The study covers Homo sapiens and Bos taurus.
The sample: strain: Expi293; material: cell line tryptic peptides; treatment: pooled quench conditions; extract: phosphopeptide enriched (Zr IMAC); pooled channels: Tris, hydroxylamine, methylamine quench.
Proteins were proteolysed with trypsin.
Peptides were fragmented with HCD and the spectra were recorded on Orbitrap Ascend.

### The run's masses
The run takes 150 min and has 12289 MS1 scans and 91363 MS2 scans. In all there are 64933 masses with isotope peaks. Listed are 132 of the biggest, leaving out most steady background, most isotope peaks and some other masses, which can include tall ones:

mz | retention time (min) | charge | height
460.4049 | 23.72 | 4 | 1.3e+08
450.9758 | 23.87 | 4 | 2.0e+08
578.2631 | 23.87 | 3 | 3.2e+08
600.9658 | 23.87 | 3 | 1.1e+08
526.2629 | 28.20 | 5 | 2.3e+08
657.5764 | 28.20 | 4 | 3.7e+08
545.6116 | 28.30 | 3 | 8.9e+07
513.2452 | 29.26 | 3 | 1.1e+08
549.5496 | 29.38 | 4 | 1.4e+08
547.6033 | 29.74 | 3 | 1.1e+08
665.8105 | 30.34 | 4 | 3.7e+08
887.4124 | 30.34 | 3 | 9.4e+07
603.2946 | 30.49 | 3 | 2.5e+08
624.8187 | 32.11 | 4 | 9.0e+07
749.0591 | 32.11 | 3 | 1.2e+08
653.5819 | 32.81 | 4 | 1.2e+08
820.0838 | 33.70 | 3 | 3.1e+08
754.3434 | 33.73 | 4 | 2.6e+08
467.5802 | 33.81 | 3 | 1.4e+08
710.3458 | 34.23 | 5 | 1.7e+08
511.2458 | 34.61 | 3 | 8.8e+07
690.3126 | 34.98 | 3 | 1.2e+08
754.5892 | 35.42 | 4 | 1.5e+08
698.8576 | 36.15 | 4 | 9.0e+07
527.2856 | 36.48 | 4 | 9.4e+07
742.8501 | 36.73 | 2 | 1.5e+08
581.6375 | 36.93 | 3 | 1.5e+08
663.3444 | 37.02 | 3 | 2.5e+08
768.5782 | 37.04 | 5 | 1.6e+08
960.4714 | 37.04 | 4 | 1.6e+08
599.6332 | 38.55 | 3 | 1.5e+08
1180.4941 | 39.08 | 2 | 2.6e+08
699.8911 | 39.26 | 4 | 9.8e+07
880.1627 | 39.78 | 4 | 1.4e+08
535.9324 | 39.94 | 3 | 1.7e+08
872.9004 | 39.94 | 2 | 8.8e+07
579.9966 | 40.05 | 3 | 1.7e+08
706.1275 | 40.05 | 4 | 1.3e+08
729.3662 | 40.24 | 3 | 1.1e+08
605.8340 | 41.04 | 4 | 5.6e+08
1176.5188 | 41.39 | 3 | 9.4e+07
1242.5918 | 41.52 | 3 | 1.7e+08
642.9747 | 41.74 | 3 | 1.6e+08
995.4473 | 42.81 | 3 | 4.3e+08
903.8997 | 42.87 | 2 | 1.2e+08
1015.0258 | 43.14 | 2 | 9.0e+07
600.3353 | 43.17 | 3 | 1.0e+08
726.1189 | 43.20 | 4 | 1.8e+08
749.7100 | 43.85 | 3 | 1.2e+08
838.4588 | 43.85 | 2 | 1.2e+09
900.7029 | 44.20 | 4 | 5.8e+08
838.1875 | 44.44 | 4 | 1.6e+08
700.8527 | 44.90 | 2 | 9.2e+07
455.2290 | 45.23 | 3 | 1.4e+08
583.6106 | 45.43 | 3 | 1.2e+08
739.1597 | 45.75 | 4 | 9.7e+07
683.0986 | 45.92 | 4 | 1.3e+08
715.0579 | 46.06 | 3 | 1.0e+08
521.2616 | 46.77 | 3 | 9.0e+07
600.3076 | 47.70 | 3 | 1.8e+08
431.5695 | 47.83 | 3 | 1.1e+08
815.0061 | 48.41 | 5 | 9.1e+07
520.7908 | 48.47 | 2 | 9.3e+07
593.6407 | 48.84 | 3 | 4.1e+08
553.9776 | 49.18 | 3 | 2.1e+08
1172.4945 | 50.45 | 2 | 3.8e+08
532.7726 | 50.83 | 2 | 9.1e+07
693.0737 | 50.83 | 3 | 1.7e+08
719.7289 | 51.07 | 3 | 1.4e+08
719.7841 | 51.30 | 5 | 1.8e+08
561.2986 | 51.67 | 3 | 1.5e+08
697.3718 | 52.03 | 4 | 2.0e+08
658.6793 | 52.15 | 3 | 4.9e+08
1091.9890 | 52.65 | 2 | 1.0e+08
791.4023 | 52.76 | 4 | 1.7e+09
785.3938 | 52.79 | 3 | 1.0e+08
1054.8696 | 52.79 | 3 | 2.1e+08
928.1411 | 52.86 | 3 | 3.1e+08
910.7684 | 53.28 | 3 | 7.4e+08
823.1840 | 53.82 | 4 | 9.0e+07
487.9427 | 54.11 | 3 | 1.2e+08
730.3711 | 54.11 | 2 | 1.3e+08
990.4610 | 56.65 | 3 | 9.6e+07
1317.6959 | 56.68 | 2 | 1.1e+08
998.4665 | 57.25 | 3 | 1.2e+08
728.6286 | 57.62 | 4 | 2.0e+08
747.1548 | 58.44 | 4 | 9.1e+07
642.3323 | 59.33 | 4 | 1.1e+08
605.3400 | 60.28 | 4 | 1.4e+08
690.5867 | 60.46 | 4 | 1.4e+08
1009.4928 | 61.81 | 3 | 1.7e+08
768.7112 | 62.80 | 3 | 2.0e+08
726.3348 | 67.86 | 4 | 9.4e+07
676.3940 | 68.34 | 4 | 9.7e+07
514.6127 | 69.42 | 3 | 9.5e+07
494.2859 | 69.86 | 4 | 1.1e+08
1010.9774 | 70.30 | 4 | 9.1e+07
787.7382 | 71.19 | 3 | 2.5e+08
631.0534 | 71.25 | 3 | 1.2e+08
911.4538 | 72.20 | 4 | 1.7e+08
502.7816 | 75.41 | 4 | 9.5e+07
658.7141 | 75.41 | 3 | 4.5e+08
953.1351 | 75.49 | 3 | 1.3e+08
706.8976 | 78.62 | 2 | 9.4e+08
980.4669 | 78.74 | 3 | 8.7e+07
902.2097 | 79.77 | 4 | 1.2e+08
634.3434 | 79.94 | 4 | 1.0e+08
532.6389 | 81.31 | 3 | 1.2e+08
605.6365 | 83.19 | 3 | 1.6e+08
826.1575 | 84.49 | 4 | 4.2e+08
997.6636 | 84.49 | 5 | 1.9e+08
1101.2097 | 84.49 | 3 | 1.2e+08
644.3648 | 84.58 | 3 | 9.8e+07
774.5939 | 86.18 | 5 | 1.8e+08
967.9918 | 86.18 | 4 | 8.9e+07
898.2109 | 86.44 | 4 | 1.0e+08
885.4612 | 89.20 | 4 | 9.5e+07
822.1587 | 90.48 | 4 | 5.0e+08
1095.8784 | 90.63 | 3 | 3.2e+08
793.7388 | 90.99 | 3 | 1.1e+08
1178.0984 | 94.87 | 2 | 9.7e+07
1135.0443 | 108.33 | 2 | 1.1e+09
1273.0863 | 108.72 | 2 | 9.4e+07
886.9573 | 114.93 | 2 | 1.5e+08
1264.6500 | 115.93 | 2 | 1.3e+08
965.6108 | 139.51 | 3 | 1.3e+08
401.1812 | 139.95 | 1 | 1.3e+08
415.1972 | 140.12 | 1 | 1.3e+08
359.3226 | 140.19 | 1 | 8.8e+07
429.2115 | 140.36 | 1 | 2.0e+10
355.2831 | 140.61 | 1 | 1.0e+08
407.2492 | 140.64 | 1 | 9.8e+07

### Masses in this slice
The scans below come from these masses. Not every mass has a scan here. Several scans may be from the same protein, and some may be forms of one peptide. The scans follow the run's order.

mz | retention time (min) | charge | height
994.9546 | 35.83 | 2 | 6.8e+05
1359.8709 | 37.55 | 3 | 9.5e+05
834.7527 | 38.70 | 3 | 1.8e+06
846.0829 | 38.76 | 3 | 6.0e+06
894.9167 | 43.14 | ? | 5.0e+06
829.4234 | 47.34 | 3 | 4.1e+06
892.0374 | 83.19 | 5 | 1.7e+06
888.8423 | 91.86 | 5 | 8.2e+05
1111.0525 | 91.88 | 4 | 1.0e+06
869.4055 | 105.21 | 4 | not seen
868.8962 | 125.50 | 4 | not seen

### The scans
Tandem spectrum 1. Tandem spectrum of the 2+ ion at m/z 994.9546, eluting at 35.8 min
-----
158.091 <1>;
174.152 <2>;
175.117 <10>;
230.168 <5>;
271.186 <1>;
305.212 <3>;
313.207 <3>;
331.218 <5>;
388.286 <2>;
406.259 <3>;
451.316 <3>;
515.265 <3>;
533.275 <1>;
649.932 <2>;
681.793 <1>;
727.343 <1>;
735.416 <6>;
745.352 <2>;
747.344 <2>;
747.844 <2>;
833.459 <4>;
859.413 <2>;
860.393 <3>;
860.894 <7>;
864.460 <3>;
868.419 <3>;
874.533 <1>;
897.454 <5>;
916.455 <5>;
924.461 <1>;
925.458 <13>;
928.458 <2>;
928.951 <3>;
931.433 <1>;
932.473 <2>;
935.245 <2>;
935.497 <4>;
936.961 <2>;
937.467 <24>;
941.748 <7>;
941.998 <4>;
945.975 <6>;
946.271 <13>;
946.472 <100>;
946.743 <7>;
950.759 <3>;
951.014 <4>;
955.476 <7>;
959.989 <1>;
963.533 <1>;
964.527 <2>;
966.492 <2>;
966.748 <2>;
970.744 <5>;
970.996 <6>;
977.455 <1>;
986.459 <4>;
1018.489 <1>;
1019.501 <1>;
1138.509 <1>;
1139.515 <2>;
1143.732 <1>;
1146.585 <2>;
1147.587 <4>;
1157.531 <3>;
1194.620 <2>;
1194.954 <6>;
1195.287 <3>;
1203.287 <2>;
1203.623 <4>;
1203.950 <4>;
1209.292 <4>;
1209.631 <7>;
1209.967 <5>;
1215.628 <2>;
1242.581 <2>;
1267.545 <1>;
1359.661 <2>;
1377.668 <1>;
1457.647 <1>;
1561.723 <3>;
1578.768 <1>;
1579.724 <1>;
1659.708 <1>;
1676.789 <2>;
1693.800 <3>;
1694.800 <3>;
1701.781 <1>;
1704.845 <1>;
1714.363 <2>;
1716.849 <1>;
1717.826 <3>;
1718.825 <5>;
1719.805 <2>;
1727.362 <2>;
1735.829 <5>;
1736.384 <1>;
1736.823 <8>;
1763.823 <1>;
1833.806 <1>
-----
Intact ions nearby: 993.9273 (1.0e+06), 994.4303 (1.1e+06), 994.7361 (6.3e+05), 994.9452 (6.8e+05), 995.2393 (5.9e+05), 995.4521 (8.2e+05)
Peptide call: [TMTpro]-TLTDEVNS[Phospho]PDSDRR (85%)
Ions assigned: y1-NH3 at 158.091 | y1 at 175.117 | whole tag at 305.212 | y2-H2O at 313.207 | y2 at 331.218 | b1 at 406.259 | y4-H2O at 515.265 | y4 at 533.275 | y6-H2O at 727.343 | b4 at 735.416 | y6 at 745.352 | b5 at 864.460 | parent-H3PO4(2+) at 945.975 | b6 at 963.533 | b8-H3PO4 at 1146.585

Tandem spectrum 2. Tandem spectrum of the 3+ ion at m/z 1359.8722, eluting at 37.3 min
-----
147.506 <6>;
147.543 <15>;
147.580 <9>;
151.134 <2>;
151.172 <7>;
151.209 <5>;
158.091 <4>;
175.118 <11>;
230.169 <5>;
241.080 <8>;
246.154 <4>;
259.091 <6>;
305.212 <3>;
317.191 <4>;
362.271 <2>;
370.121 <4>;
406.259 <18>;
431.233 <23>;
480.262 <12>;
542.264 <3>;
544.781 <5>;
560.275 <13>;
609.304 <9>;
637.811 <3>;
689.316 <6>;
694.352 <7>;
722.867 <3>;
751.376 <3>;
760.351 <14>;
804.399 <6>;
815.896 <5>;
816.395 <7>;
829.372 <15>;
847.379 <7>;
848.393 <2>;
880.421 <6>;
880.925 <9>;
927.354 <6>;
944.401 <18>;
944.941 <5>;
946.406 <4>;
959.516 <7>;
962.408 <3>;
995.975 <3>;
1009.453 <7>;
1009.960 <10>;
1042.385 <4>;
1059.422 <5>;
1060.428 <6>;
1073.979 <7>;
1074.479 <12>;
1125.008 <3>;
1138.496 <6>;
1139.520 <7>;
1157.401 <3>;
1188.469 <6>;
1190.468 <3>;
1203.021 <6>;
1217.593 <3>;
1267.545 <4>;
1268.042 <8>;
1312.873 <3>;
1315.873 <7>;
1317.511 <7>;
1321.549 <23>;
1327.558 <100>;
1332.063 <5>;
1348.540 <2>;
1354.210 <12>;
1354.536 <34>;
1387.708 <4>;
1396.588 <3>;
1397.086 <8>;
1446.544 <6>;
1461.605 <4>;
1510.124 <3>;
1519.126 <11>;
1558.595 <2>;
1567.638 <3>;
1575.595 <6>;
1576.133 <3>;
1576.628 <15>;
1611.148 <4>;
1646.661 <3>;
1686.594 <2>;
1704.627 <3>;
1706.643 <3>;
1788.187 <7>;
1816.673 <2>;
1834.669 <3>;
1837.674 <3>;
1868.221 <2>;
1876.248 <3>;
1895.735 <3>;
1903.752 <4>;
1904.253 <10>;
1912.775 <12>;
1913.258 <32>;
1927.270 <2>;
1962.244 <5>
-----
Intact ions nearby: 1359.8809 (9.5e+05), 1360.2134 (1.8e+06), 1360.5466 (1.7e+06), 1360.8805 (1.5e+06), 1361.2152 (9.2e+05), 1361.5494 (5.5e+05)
Peptide call: [TMTpro]-TPQRGDEEGLGGEEEEEEEEEEEDDS[Phospho]AEEGGAAR (99%)
Ions assigned: y1-NH3 at 158.091 | y1 at 175.118 | internal-EE-H2O at 241.080 | y2 at 246.154 | internal-EE at 259.091 | whole tag at 305.212 | y3 at 317.191 | b1 at 406.259 | y5 at 431.233 | b6(2+) at 480.262 | y6-H2O at 542.264 | b7(2+) at 544.781 | y6 at 560.275 | b8(2+) at 609.304 | b9(2+) at 637.811 | y7 at 689.316 | b10(2+) at 694.352 | b11(2+) at 722.867 | b12(2+) at 751.376 | y8 at 760.351 | b13(2+) at 815.896 | b13(2+) iso1 at 816.395 | y9-H3PO4 at 829.372 | b14(2+) at 880.421 | b14(2+) iso1 at 880.925 | y9 at 927.354 | y10-H3PO4 at 944.401 | b15(2+) at 944.941 | b6 at 959.516 | b16(2+) at 1009.453 | b16(2+) iso1 at 1009.960 | y10 at 1042.385 | y11-H3PO4 at 1059.422 | y11-H3PO4 iso1 at 1060.428 | b17(2+) at 1073.979 | b17(2+) iso1 at 1074.479 | b18(2+) at 1138.496 | y11 at 1157.401 | y12-H3PO4 at 1188.469 | b19(2+) at 1203.021 | b8 at 1217.593 | b20(2+) at 1267.545 | b20(2+) iso1 at 1268.042 | y13-H3PO4 at 1317.511 | b21(2+) at 1332.063 | b10 at 1387.708 | b22(2+) at 1396.588 | b22(2+) iso1 at 1397.086 | y14-H3PO4 at 1446.544 | y15-H3PO4 at 1575.595 | b25(2+) at 1576.133 | y16-H3PO4 at 1704.627

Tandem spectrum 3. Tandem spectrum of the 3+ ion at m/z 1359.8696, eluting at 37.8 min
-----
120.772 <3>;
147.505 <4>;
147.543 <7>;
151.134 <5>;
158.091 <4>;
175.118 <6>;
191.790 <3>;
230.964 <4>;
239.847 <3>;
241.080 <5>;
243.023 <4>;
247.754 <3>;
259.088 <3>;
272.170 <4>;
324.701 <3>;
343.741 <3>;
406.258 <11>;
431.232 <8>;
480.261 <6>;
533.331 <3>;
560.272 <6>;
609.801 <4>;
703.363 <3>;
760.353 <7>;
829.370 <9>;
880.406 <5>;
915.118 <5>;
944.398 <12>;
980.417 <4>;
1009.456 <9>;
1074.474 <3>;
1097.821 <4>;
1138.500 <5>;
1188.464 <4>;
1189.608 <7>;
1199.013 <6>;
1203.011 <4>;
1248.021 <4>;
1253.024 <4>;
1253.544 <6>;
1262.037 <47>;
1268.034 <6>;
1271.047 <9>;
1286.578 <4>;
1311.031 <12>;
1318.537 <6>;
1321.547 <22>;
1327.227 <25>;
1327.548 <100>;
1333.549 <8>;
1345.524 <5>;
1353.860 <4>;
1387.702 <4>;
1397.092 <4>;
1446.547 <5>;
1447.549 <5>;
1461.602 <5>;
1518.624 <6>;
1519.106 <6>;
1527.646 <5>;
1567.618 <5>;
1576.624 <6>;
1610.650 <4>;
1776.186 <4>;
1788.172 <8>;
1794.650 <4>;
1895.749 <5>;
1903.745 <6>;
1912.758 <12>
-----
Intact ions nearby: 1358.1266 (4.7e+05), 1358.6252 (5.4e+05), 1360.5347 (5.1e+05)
Same precursor as scan 2 and at about the same time. The peaks in common include scan 2's b10, b16(2+), b18(2+), b19(2+), y1, y5, y6 and y8.
Peptide call: [TMTpro]-TPQRGDEEGLGGEEEEEEEEEEEDDS[Phospho]AEEGGAAR (90%)
Ions assigned: y1-NH3 at 158.091 | y1 at 175.118 | b1 at 406.258 | y5 at 431.232 | b6(2+) at 480.261 | y6 at 560.272 | y8 at 760.353 | y9-H3PO4 at 829.370 | y10-H3PO4 at 944.398 | b16(2+) at 1009.456 | b18(2+) at 1138.500 | y12-H3PO4 at 1188.464 | b19(2+) at 1203.011 | parent-H2O(3+) at 1353.860 | b10 at 1387.702 | y14-H3PO4 at 1446.547 | y14-H3PO4 iso1 at 1447.549 | b24(2+) at 1518.624 | b25-NH3(2+) at 1567.618 | b26-H3PO4(2+) at 1610.650

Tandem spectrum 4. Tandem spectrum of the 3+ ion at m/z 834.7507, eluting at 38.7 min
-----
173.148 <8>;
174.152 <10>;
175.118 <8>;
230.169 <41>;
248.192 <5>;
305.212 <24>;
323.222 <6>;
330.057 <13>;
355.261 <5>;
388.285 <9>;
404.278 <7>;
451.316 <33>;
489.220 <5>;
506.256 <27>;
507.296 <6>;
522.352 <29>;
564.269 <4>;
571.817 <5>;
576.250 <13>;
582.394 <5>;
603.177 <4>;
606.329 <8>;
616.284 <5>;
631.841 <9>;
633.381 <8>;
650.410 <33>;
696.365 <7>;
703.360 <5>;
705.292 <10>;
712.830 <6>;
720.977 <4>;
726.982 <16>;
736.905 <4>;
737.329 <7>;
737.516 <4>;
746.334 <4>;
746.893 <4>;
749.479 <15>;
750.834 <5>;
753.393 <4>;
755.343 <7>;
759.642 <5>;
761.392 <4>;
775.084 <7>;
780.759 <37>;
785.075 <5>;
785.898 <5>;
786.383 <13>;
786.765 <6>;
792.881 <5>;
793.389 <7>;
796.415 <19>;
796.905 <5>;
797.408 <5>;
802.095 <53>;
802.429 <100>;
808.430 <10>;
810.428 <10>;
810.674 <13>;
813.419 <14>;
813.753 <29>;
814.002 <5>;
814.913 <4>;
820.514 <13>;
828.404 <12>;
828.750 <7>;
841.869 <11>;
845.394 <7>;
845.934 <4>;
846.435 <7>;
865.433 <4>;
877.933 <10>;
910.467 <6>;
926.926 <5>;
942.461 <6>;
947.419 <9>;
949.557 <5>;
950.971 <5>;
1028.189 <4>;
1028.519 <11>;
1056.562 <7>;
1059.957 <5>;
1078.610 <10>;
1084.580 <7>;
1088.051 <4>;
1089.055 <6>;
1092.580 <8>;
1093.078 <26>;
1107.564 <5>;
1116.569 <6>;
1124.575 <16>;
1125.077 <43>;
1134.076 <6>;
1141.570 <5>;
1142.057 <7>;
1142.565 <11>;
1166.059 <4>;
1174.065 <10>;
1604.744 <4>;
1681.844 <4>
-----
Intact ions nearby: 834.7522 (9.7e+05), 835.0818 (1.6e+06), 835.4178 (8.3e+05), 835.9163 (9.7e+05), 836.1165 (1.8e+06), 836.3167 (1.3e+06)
Peptide call: [TMTpro]-K[TMTpro]M[Oxidation]EES[Phospho]DEEAVQAK[TMTpro] (99%)
Ions assigned: whole tag at 305.212 | y1 at 451.316 | b3(2+) at 507.296 | y2 at 522.352 | b4(2+) at 571.817 | b5-H3PO4(2+) at 606.329 | y3-NH3 at 633.381 | y3 at 650.410 | b6(2+) at 712.830 | b1 at 737.516 | y4 at 749.479 | b8-H3PO4(2+) at 792.881 | b8-H3PO4(2+) iso1 at 793.389 | parent-H3PO4(3+) at 802.095 | parent-H3PO4(3+) iso1 at 802.429 | parent-CH4SO(3+) at 813.419 | parent-CH4SO(3+) iso1 at 813.753 | y5 at 820.514 | b9-H3PO4(2+) at 828.404 | parent-H2O(3+) at 828.750 | b8(2+) at 841.869 | b10-H3PO4(2+) at 877.933 | b10(2+) at 926.926 | y6 at 949.557

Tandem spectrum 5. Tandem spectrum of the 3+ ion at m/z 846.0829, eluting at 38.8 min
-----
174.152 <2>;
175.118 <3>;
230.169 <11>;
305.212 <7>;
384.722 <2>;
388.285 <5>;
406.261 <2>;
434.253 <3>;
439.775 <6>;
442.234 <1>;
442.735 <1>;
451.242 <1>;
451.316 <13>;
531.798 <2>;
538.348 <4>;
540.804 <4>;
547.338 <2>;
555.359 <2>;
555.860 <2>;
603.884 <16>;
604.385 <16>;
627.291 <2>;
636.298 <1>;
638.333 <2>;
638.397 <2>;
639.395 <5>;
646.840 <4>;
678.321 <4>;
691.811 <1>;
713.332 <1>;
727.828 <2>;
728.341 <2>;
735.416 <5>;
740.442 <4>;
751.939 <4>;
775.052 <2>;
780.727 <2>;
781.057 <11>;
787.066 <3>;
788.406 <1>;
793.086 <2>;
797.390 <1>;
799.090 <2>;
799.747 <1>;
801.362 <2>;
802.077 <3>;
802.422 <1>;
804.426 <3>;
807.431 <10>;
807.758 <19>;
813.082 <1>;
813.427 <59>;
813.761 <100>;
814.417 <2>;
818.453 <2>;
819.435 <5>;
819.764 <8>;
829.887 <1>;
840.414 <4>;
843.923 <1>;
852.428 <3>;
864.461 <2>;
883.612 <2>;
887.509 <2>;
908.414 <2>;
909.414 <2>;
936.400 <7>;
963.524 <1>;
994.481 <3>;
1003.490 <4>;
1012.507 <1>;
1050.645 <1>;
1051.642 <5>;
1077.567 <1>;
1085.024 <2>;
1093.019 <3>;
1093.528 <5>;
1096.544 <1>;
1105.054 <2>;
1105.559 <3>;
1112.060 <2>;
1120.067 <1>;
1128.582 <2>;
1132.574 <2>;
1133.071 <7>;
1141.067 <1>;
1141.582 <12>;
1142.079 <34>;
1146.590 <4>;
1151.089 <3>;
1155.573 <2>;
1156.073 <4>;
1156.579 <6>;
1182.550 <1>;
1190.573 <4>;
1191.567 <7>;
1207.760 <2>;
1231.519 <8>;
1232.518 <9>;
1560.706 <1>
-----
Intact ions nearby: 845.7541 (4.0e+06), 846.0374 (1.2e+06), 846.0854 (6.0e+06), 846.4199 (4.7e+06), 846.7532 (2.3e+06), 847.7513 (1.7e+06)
Relative to scan 1, this peptide measures about 547.33 Da heavier. Recurring here: scan 1's b1, b4, b5 and b6.
Peptide call: [TMTpro]-TLTDEVNS[Phospho]PDSDRRDK[TMTpro] (95%)
Ions assigned: whole tag at 305.212 | b1 at 406.261 | y4(2+) at 439.775 | y1 at 451.316 | y6-H2O(2+) at 531.798 | y6(2+) at 540.804 | y8-NH3(2+) at 638.333 | y8(2+) at 646.840 | b4 at 735.416 | parent-H3PO4(3+) at 813.427 | parent-H3PO4(3+) iso1 at 813.761 | parent-NH3(3+) at 840.414 | y12-H3PO4(2+) at 852.428 | b5 at 864.461 | b6 at 963.524 | b15-H3PO4(2+) at 994.481 | b7 at 1077.567 | b8-H3PO4 at 1146.590

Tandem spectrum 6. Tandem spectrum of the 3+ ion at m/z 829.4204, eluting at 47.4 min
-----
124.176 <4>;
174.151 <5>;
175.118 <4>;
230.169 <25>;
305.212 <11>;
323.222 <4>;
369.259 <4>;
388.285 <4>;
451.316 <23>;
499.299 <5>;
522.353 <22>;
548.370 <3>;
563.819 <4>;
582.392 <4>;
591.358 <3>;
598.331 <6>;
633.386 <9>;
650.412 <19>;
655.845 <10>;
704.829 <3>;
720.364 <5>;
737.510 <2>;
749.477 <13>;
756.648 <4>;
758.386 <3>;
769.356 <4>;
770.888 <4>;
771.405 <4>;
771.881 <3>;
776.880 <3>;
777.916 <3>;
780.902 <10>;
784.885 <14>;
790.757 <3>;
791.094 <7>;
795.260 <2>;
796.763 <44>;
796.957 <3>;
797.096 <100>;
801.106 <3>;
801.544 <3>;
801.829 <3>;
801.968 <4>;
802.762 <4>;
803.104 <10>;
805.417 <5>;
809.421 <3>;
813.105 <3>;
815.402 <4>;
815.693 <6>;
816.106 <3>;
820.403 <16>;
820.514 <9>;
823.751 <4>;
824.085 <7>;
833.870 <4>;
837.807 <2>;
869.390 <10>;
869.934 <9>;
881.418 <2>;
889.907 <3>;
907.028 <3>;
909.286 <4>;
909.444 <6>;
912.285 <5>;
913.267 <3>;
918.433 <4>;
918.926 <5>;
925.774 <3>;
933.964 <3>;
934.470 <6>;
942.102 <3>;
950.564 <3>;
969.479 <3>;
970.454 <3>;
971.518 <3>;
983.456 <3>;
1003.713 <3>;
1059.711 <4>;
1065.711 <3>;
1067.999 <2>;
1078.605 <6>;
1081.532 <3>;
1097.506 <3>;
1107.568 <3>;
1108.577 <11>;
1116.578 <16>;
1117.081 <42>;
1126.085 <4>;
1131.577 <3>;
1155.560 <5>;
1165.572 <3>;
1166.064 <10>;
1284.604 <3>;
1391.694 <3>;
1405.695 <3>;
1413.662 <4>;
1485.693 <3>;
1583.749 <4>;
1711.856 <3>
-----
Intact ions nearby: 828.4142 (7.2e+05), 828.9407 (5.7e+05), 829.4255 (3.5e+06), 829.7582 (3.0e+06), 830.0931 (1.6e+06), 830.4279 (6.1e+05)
Relative to scan 4, this peptide measures about 15.99 Da lighter. Shared peaks include that scan's b1, y1, y2, y3, y4 and y5. Moved by the same mass, divided by the ion's charge: scan 4's b3(2+) to 499.299, b4(2+) to 563.819, b6(2+) to 704.829, b8(2+) to 833.870, b10(2+) to 918.926.
Peptide call: [TMTpro]-K[TMTpro]MEES[Phospho]DEEAVQAK[TMTpro] (99%)
Ions assigned: whole tag at 305.212 | b1(2+) at 369.259 | y1 at 451.316 | b3(2+) at 499.299 | y2 at 522.353 | b4(2+) at 563.819 | b5-H3PO4(2+) at 598.331 | y3-NH3 at 633.386 | y3 at 650.412 | b6-H3PO4(2+) at 655.845 | b6(2+) at 704.829 | b7-H3PO4(2+) at 720.364 | b1 at 737.510 | y4 at 749.477 | b7(2+) at 769.356 | b8-H3PO4(2+) at 784.885 | parent-H3PO4(3+) at 796.763 | parent-H3PO4(3+) iso1 at 797.096 | b9-H3PO4(2+) at 820.403 | y5 at 820.514 | parent-NH3(3+) at 823.751 | parent-NH3(3+) iso1 at 824.085 | b8(2+) at 833.870 | b9(2+) at 869.390 | b10-H3PO4(2+) at 869.934 | b10(2+) at 918.926 | b11-H3PO4(2+) at 933.964 | b11-H3PO4(2+) iso1 at 934.470 | b12-H3PO4(2+) at 969.479 | y7 at 1078.605 | y10-H3PO4 at 1391.694

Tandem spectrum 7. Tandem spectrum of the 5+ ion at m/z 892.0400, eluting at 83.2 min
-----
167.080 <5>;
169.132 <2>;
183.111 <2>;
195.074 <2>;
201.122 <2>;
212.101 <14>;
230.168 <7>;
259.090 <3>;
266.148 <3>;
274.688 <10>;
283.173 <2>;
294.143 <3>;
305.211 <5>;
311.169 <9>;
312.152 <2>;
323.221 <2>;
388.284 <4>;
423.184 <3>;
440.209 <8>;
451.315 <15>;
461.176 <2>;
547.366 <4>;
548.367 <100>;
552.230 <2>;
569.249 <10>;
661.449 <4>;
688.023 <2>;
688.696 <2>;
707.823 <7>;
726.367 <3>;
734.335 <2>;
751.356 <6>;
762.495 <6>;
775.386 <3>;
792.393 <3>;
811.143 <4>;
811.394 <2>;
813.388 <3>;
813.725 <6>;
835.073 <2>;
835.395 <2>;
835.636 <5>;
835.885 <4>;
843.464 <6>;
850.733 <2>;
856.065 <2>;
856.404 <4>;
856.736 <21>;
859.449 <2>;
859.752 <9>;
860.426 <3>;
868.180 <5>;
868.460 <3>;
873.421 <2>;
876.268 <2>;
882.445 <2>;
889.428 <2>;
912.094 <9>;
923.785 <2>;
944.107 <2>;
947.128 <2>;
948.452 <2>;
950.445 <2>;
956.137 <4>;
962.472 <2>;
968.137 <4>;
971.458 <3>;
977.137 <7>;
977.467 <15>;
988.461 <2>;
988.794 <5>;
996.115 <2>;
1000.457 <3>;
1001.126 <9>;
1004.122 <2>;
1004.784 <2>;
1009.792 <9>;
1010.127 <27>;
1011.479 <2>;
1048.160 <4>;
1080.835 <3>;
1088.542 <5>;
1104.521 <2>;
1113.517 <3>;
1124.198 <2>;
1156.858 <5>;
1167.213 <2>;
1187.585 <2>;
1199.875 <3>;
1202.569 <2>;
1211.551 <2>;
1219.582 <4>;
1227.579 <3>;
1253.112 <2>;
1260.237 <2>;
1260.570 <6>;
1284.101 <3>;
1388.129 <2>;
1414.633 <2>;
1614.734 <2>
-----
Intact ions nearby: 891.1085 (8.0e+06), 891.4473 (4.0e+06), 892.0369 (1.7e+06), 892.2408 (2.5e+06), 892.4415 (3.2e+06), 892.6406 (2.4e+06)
Peptide call: [TMTpro]-GHREEEQEDLTK[TMTpro]DM[Oxidation]DEPS[Phospho]PVPNVEEVTLPK[TMTpro] (90%)
Ions assigned: y2(2+) at 274.688 | whole tag at 305.211 | internal-VPN at 311.169 | internal-PNVE at 440.209 | y1 at 451.315 | internal-PS[Phospho]PV at 461.176 | y2 at 548.367 | internal-PNVEE at 569.249 | y3 at 661.449 | b9(2+) at 707.823 | y4 at 762.495 | b15(3+) at 813.388 | b15(3+) iso1 at 813.725 | b16(3+) at 856.404 | b20(3+) at 1009.792 | b20(3+) iso1 at 1010.127 | b13(2+) at 1088.542 | b15(2+) at 1219.582 | b16(2+) at 1284.101 | b9 at 1414.633

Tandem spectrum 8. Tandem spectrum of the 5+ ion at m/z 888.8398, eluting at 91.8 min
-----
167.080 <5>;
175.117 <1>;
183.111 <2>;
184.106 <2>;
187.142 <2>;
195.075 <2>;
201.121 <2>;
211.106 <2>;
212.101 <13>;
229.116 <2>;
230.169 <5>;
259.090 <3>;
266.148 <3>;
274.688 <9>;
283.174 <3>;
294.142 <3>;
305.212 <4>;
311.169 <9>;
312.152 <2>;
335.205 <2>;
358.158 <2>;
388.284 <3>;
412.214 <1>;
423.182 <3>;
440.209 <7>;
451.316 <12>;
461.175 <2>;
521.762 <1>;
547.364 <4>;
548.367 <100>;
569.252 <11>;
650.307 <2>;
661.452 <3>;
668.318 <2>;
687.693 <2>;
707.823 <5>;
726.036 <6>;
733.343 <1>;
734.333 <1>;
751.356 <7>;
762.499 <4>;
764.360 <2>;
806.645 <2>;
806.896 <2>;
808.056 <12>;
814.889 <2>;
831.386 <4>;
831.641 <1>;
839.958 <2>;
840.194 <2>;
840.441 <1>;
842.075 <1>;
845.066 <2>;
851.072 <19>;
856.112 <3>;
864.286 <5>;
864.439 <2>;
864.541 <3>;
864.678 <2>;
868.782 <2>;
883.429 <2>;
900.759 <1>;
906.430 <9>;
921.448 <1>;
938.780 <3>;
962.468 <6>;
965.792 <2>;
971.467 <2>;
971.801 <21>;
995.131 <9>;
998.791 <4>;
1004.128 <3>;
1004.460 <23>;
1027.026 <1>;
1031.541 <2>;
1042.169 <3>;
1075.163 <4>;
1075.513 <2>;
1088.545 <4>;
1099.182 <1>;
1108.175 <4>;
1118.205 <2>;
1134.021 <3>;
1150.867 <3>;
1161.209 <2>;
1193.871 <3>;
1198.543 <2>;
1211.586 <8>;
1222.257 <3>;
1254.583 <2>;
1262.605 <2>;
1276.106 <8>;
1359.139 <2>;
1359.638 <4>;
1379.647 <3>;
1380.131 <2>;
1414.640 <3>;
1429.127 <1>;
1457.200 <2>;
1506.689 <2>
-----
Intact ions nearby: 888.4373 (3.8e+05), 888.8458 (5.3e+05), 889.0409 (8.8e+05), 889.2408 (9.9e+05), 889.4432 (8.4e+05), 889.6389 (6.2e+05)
Against scan 7, this peptide measures about 16.00 Da lighter. Recurring here: scan 7's b9, b9(2+), b13(2+), y1, y2, y2(2+), y3 and y4. Shifted by that mass, divided by the ion's charge: that scan's b15(2+) to 1211.586, b15(3+) to 808.056, b16(2+) to 1276.106, b16(3+) to 851.072, b20(3+) to 1004.460.
Peptide call: [TMTpro]-GHREEEQEDLTK[TMTpro]DMDEPS[Phospho]PVPNVEEVTLPK[TMTpro] (99%)
Ions assigned: internal-VT-H2O at 183.111 | internal-PN-CO at 184.106 | internal-VT at 201.121 | internal-PN at 212.101 | internal-DL at 229.116 | internal-EE at 259.090 | y2(2+) at 274.688 | whole tag at 305.212 | internal-VPN at 311.169 | internal-EDL at 358.158 | internal-PNVE at 440.209 | y1 at 451.316 | internal-PS[Phospho]PV at 461.175 | b6(2+) at 521.762 | y2 at 548.367 | internal-PNVEE at 569.252 | b8(2+) at 650.307 | y3 at 661.452 | internal-PNVEEV at 668.318 | b12(3+) at 687.693 | b9(2+) at 707.823 | b13(3+) at 726.036 | y4 at 762.499 | b10(2+) at 764.360 | b15(3+) at 808.056 | b11(2+) at 814.889 | b16(3+) at 851.072 | b17(3+) at 883.429 | b20(3+) at 1004.460 | b13(2+) at 1088.545 | b24(3+) at 1150.867 | b25(3+) at 1193.871 | b15(2+) at 1211.586 | y27(3+) at 1262.605 | b16(2+) at 1276.106 | b18-H3PO4(2+) at 1359.139 | b18-H3PO4(2+) iso1 at 1359.638 | b9 at 1414.640 | b20-H3PO4(2+) at 1457.200

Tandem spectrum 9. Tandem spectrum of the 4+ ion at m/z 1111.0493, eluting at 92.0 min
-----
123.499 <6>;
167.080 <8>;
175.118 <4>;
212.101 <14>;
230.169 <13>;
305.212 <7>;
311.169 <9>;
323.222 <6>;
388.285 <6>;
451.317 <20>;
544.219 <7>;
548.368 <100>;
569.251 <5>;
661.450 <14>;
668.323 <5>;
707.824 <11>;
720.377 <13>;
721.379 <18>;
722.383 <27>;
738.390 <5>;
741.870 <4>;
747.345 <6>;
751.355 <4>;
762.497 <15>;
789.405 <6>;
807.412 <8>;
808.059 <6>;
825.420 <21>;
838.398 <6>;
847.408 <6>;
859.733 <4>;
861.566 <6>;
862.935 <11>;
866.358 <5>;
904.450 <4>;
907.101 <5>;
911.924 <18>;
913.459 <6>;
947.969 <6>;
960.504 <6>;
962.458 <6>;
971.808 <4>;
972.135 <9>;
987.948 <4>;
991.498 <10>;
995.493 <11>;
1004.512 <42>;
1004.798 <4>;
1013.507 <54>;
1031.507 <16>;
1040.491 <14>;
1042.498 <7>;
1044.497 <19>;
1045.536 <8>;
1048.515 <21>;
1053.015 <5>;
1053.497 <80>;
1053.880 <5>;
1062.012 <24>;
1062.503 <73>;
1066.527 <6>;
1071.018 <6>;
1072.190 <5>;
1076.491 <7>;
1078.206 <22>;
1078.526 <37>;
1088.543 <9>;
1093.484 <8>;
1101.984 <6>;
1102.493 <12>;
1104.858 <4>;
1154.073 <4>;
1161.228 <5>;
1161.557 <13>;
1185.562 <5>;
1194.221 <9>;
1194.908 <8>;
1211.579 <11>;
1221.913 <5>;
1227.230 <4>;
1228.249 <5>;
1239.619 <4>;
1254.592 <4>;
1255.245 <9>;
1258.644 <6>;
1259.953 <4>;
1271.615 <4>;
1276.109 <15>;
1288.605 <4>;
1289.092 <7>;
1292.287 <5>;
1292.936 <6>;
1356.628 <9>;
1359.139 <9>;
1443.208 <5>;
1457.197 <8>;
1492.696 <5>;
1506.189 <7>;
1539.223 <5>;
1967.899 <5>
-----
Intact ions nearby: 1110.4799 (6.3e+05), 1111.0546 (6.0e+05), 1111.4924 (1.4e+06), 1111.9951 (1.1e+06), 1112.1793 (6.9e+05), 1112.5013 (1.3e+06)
Peptide call: [TMTpro]-GHREEEQEDLTK[TMTpro]DMDEPS[Phospho]PVPNVEEVTLPK[TMTpro] as its M+1 isotope (80%) or [TMTpro]-GHREEEQEDLTK[TMTpro]DMDEPS[Phospho]PVPN[Deamidated]VEEVTLPK[TMTpro] (10%)
Ions assigned, assuming the first: whole tag at 305.212 | y1 at 451.317 | y2 at 548.368 | y3 at 661.450 | b9(2+) at 707.824 | y4 at 762.497 | b15(3+) at 808.059 | y5 at 861.566 | b13(2+) at 1088.543 | b14(2+) at 1154.073 | b15(2+) at 1211.579 | b16(2+) at 1276.109 | b18-H3PO4(2+) at 1359.139 | b20-H3PO4(2+) at 1457.197 | b20(2+) at 1506.189

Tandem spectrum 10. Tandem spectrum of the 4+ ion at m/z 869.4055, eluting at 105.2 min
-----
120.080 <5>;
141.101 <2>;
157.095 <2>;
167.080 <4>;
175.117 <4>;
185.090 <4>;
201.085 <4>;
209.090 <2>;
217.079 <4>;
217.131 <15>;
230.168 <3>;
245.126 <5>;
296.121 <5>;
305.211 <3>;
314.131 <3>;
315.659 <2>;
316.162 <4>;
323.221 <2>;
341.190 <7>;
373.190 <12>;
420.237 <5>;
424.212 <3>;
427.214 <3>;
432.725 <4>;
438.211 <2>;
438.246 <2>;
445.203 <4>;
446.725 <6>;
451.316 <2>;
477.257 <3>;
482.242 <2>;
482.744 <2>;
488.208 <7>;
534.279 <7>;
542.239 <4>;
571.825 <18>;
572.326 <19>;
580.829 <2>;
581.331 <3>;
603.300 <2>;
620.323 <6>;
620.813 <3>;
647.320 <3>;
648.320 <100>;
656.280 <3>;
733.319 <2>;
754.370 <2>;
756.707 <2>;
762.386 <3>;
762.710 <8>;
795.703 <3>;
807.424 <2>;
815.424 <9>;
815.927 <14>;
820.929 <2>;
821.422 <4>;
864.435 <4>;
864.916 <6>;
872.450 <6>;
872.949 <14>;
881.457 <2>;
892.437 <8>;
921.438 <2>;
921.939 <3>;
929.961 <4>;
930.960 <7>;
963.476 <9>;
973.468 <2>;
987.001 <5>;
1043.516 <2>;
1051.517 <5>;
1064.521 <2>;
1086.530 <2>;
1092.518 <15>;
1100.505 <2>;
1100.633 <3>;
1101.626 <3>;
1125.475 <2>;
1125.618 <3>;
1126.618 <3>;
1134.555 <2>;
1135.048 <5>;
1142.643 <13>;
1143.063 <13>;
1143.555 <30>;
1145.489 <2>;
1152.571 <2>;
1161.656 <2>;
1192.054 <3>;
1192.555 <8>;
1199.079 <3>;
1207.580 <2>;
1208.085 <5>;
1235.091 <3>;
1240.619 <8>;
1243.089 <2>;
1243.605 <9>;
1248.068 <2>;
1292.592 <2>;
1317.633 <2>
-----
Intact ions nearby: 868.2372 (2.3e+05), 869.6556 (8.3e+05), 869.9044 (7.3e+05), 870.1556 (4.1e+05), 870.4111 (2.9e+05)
Peptide call: [TMTpro]-DGGNPFAEPSELDNPFQDPAVIQHRPS[Phospho]R (99%)
Ions assigned: immonium F at 120.080 | internal-PS-CO at 157.095 | internal-PS-H2O at 167.080 | y1 at 175.117 | internal-PS at 185.090 | internal-AE at 201.085 | internal-SE at 217.079 | internal-PF-CO at 217.131 | internal-PF at 245.126 | internal-EPS-H2O at 296.121 | whole tag at 305.211 | internal-EPS at 314.131 | internal-PFA at 316.162 | y3-H3PO4 at 341.190 | b1 at 420.237 | internal-PSEL at 427.214 | y7-H3PO4(2+) at 438.246 | internal-PFAE at 445.203 | b2 at 477.257 | internal-PFQD at 488.208 | b3 at 534.279 | internal-PSELD at 542.239 | y10-H3PO4(2+) at 571.825 | y10-H3PO4(2+) iso1 at 572.326 | a4 at 620.323 | y10(2+) at 620.813 | b4 at 648.320 | internal-PSELDN at 656.280 | y14-H3PO4(2+) at 815.424 | y14-H3PO4(2+) iso1 at 815.927 | parent-H2O(4+) at 864.916 | y15-H3PO4(2+) at 872.450 | b6 at 892.437 | y15(2+) at 921.438 | y15(2+) iso1 at 921.939 | y16-H3PO4(2+) at 929.961 | b7 at 963.476 | y7 at 973.468 | a8 at 1064.521 | b8 at 1092.518 | y10-H3PO4 at 1142.643 | y20-H3PO4(2+) at 1143.063 | y9 at 1143.555 | y20(2+) at 1192.054 | y20(2+) iso1 at 1192.555 | y21-H3PO4(2+) at 1207.580 | y21-H3PO4(2+) iso1 at 1208.085 | y10 at 1240.619 | y22-H3PO4(2+) at 1243.089 | y21-NH3(2+) at 1248.068

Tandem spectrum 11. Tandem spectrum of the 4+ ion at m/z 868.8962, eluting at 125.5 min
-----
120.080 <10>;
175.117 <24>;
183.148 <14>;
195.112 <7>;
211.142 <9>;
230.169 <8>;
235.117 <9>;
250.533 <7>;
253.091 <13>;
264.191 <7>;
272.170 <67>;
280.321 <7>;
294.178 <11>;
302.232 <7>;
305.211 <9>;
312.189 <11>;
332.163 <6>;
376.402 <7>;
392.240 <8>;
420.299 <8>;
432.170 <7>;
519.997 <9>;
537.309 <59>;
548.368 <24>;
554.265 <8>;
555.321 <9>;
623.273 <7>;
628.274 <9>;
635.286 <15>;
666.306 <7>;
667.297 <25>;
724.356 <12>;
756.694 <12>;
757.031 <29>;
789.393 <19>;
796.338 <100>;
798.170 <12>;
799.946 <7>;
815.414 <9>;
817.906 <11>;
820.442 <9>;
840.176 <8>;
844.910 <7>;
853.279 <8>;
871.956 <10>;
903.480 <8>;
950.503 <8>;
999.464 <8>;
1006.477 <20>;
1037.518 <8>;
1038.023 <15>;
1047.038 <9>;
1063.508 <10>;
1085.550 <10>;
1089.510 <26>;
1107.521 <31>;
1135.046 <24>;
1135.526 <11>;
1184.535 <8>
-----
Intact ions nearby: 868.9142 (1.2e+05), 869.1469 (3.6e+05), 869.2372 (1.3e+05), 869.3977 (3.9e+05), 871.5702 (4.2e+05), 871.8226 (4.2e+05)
Peptide call: [TMTpro]-SC[Carbamidomethyl]DEPLTPPPHS[Phospho]PTSMLQLIHDPVS[Phospho]PR (70%) or [TMTpro]-SC[Carbamidomethyl]DEPLTPPPHSPTS[Phospho]MLQLIHDPVS[Phospho]PR (15%) or [TMTpro]-SC[Carbamidomethyl]DEPLTPPPHSPT[Phospho]SMLQLIHDPVS[Phospho]PR (5%)
Ions assigned, assuming the first: y1 at 175.117 | internal-PL-CO at 183.148 | internal-PP at 195.112 | internal-PL at 211.142 | internal-PH at 235.117 | internal-HD at 253.091 | y2 at 272.170 | internal-PLT-H2O at 294.178 | whole tag at 305.211 | internal-PLT at 312.189 | internal-SML at 332.163 | b1 at 392.240 | y5-H3PO4 at 537.309 | y5 at 635.286 | b3 at 667.297 | y7-H3PO4 at 789.393 | b4 at 796.338 | b6 at 1006.477 | b7-H2O at 1089.510 | b7 at 1107.521

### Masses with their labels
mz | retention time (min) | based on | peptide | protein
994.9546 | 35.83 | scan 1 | [TMTpro]-TLTDEVNS[Phospho]PDSDRR | SMARCC2
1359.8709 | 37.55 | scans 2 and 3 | [TMTpro]-TPQRGDEEGLGGEEEEEEEEEEEDDS[Phospho]AEEGGAAR | KDM2A
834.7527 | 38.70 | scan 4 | [TMTpro]-K[TMTpro]M[Oxidation]EES[Phospho]DEEAVQAK[TMTpro] | KDM2A
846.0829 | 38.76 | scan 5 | [TMTpro]-TLTDEVNS[Phospho]PDSDRRDK[TMTpro] | SMARCC2
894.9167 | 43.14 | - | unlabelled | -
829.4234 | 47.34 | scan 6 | [TMTpro]-K[TMTpro]MEES[Phospho]DEEAVQAK[TMTpro] | KDM2A
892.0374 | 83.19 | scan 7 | [TMTpro]-GHREEEQEDLTK[TMTpro]DM[Oxidation]DEPS[Phospho]PVPNVEEVTLPK[TMTpro] | SMARCC2
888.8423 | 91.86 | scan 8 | [TMTpro]-GHREEEQEDLTK[TMTpro]DMDEPS[Phospho]PVPNVEEVTLPK[TMTpro] | SMARCC2
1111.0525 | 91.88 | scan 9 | [TMTpro]-GHREEEQEDLTK[TMTpro]DMDEPS[Phospho]PVPNVEEVTLPK[TMTpro] as its M+1 isotope (uncertain) | SMARCC2
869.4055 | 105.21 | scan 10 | [TMTpro]-DGGNPFAEPSELDNPFQDPAVIQHRPS[Phospho]R | SCAMP3
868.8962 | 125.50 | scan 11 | [TMTpro]-SC[Carbamidomethyl]DEPLTPPPHS[Phospho]PTSMLQLIHDPVS[Phospho]PR (site uncertain) | KDM2A

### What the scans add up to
- Scans 1, 5, 7, 8 and 9: 3 peptides of SWI/SNF complex subunit SMARCC2 (SMARCC2, Q8TAQ2). These scans cover residues 276-291 and 330-359 of its 1214 residues.
- Scans 2, 3, 4, 6 and 11: 3 peptides of Lysine-specific demethylase 2A (KDM2A, Q9Y2K7). These scans cover residues 688-700, 707-733 and 844-877 of its 1162 residues.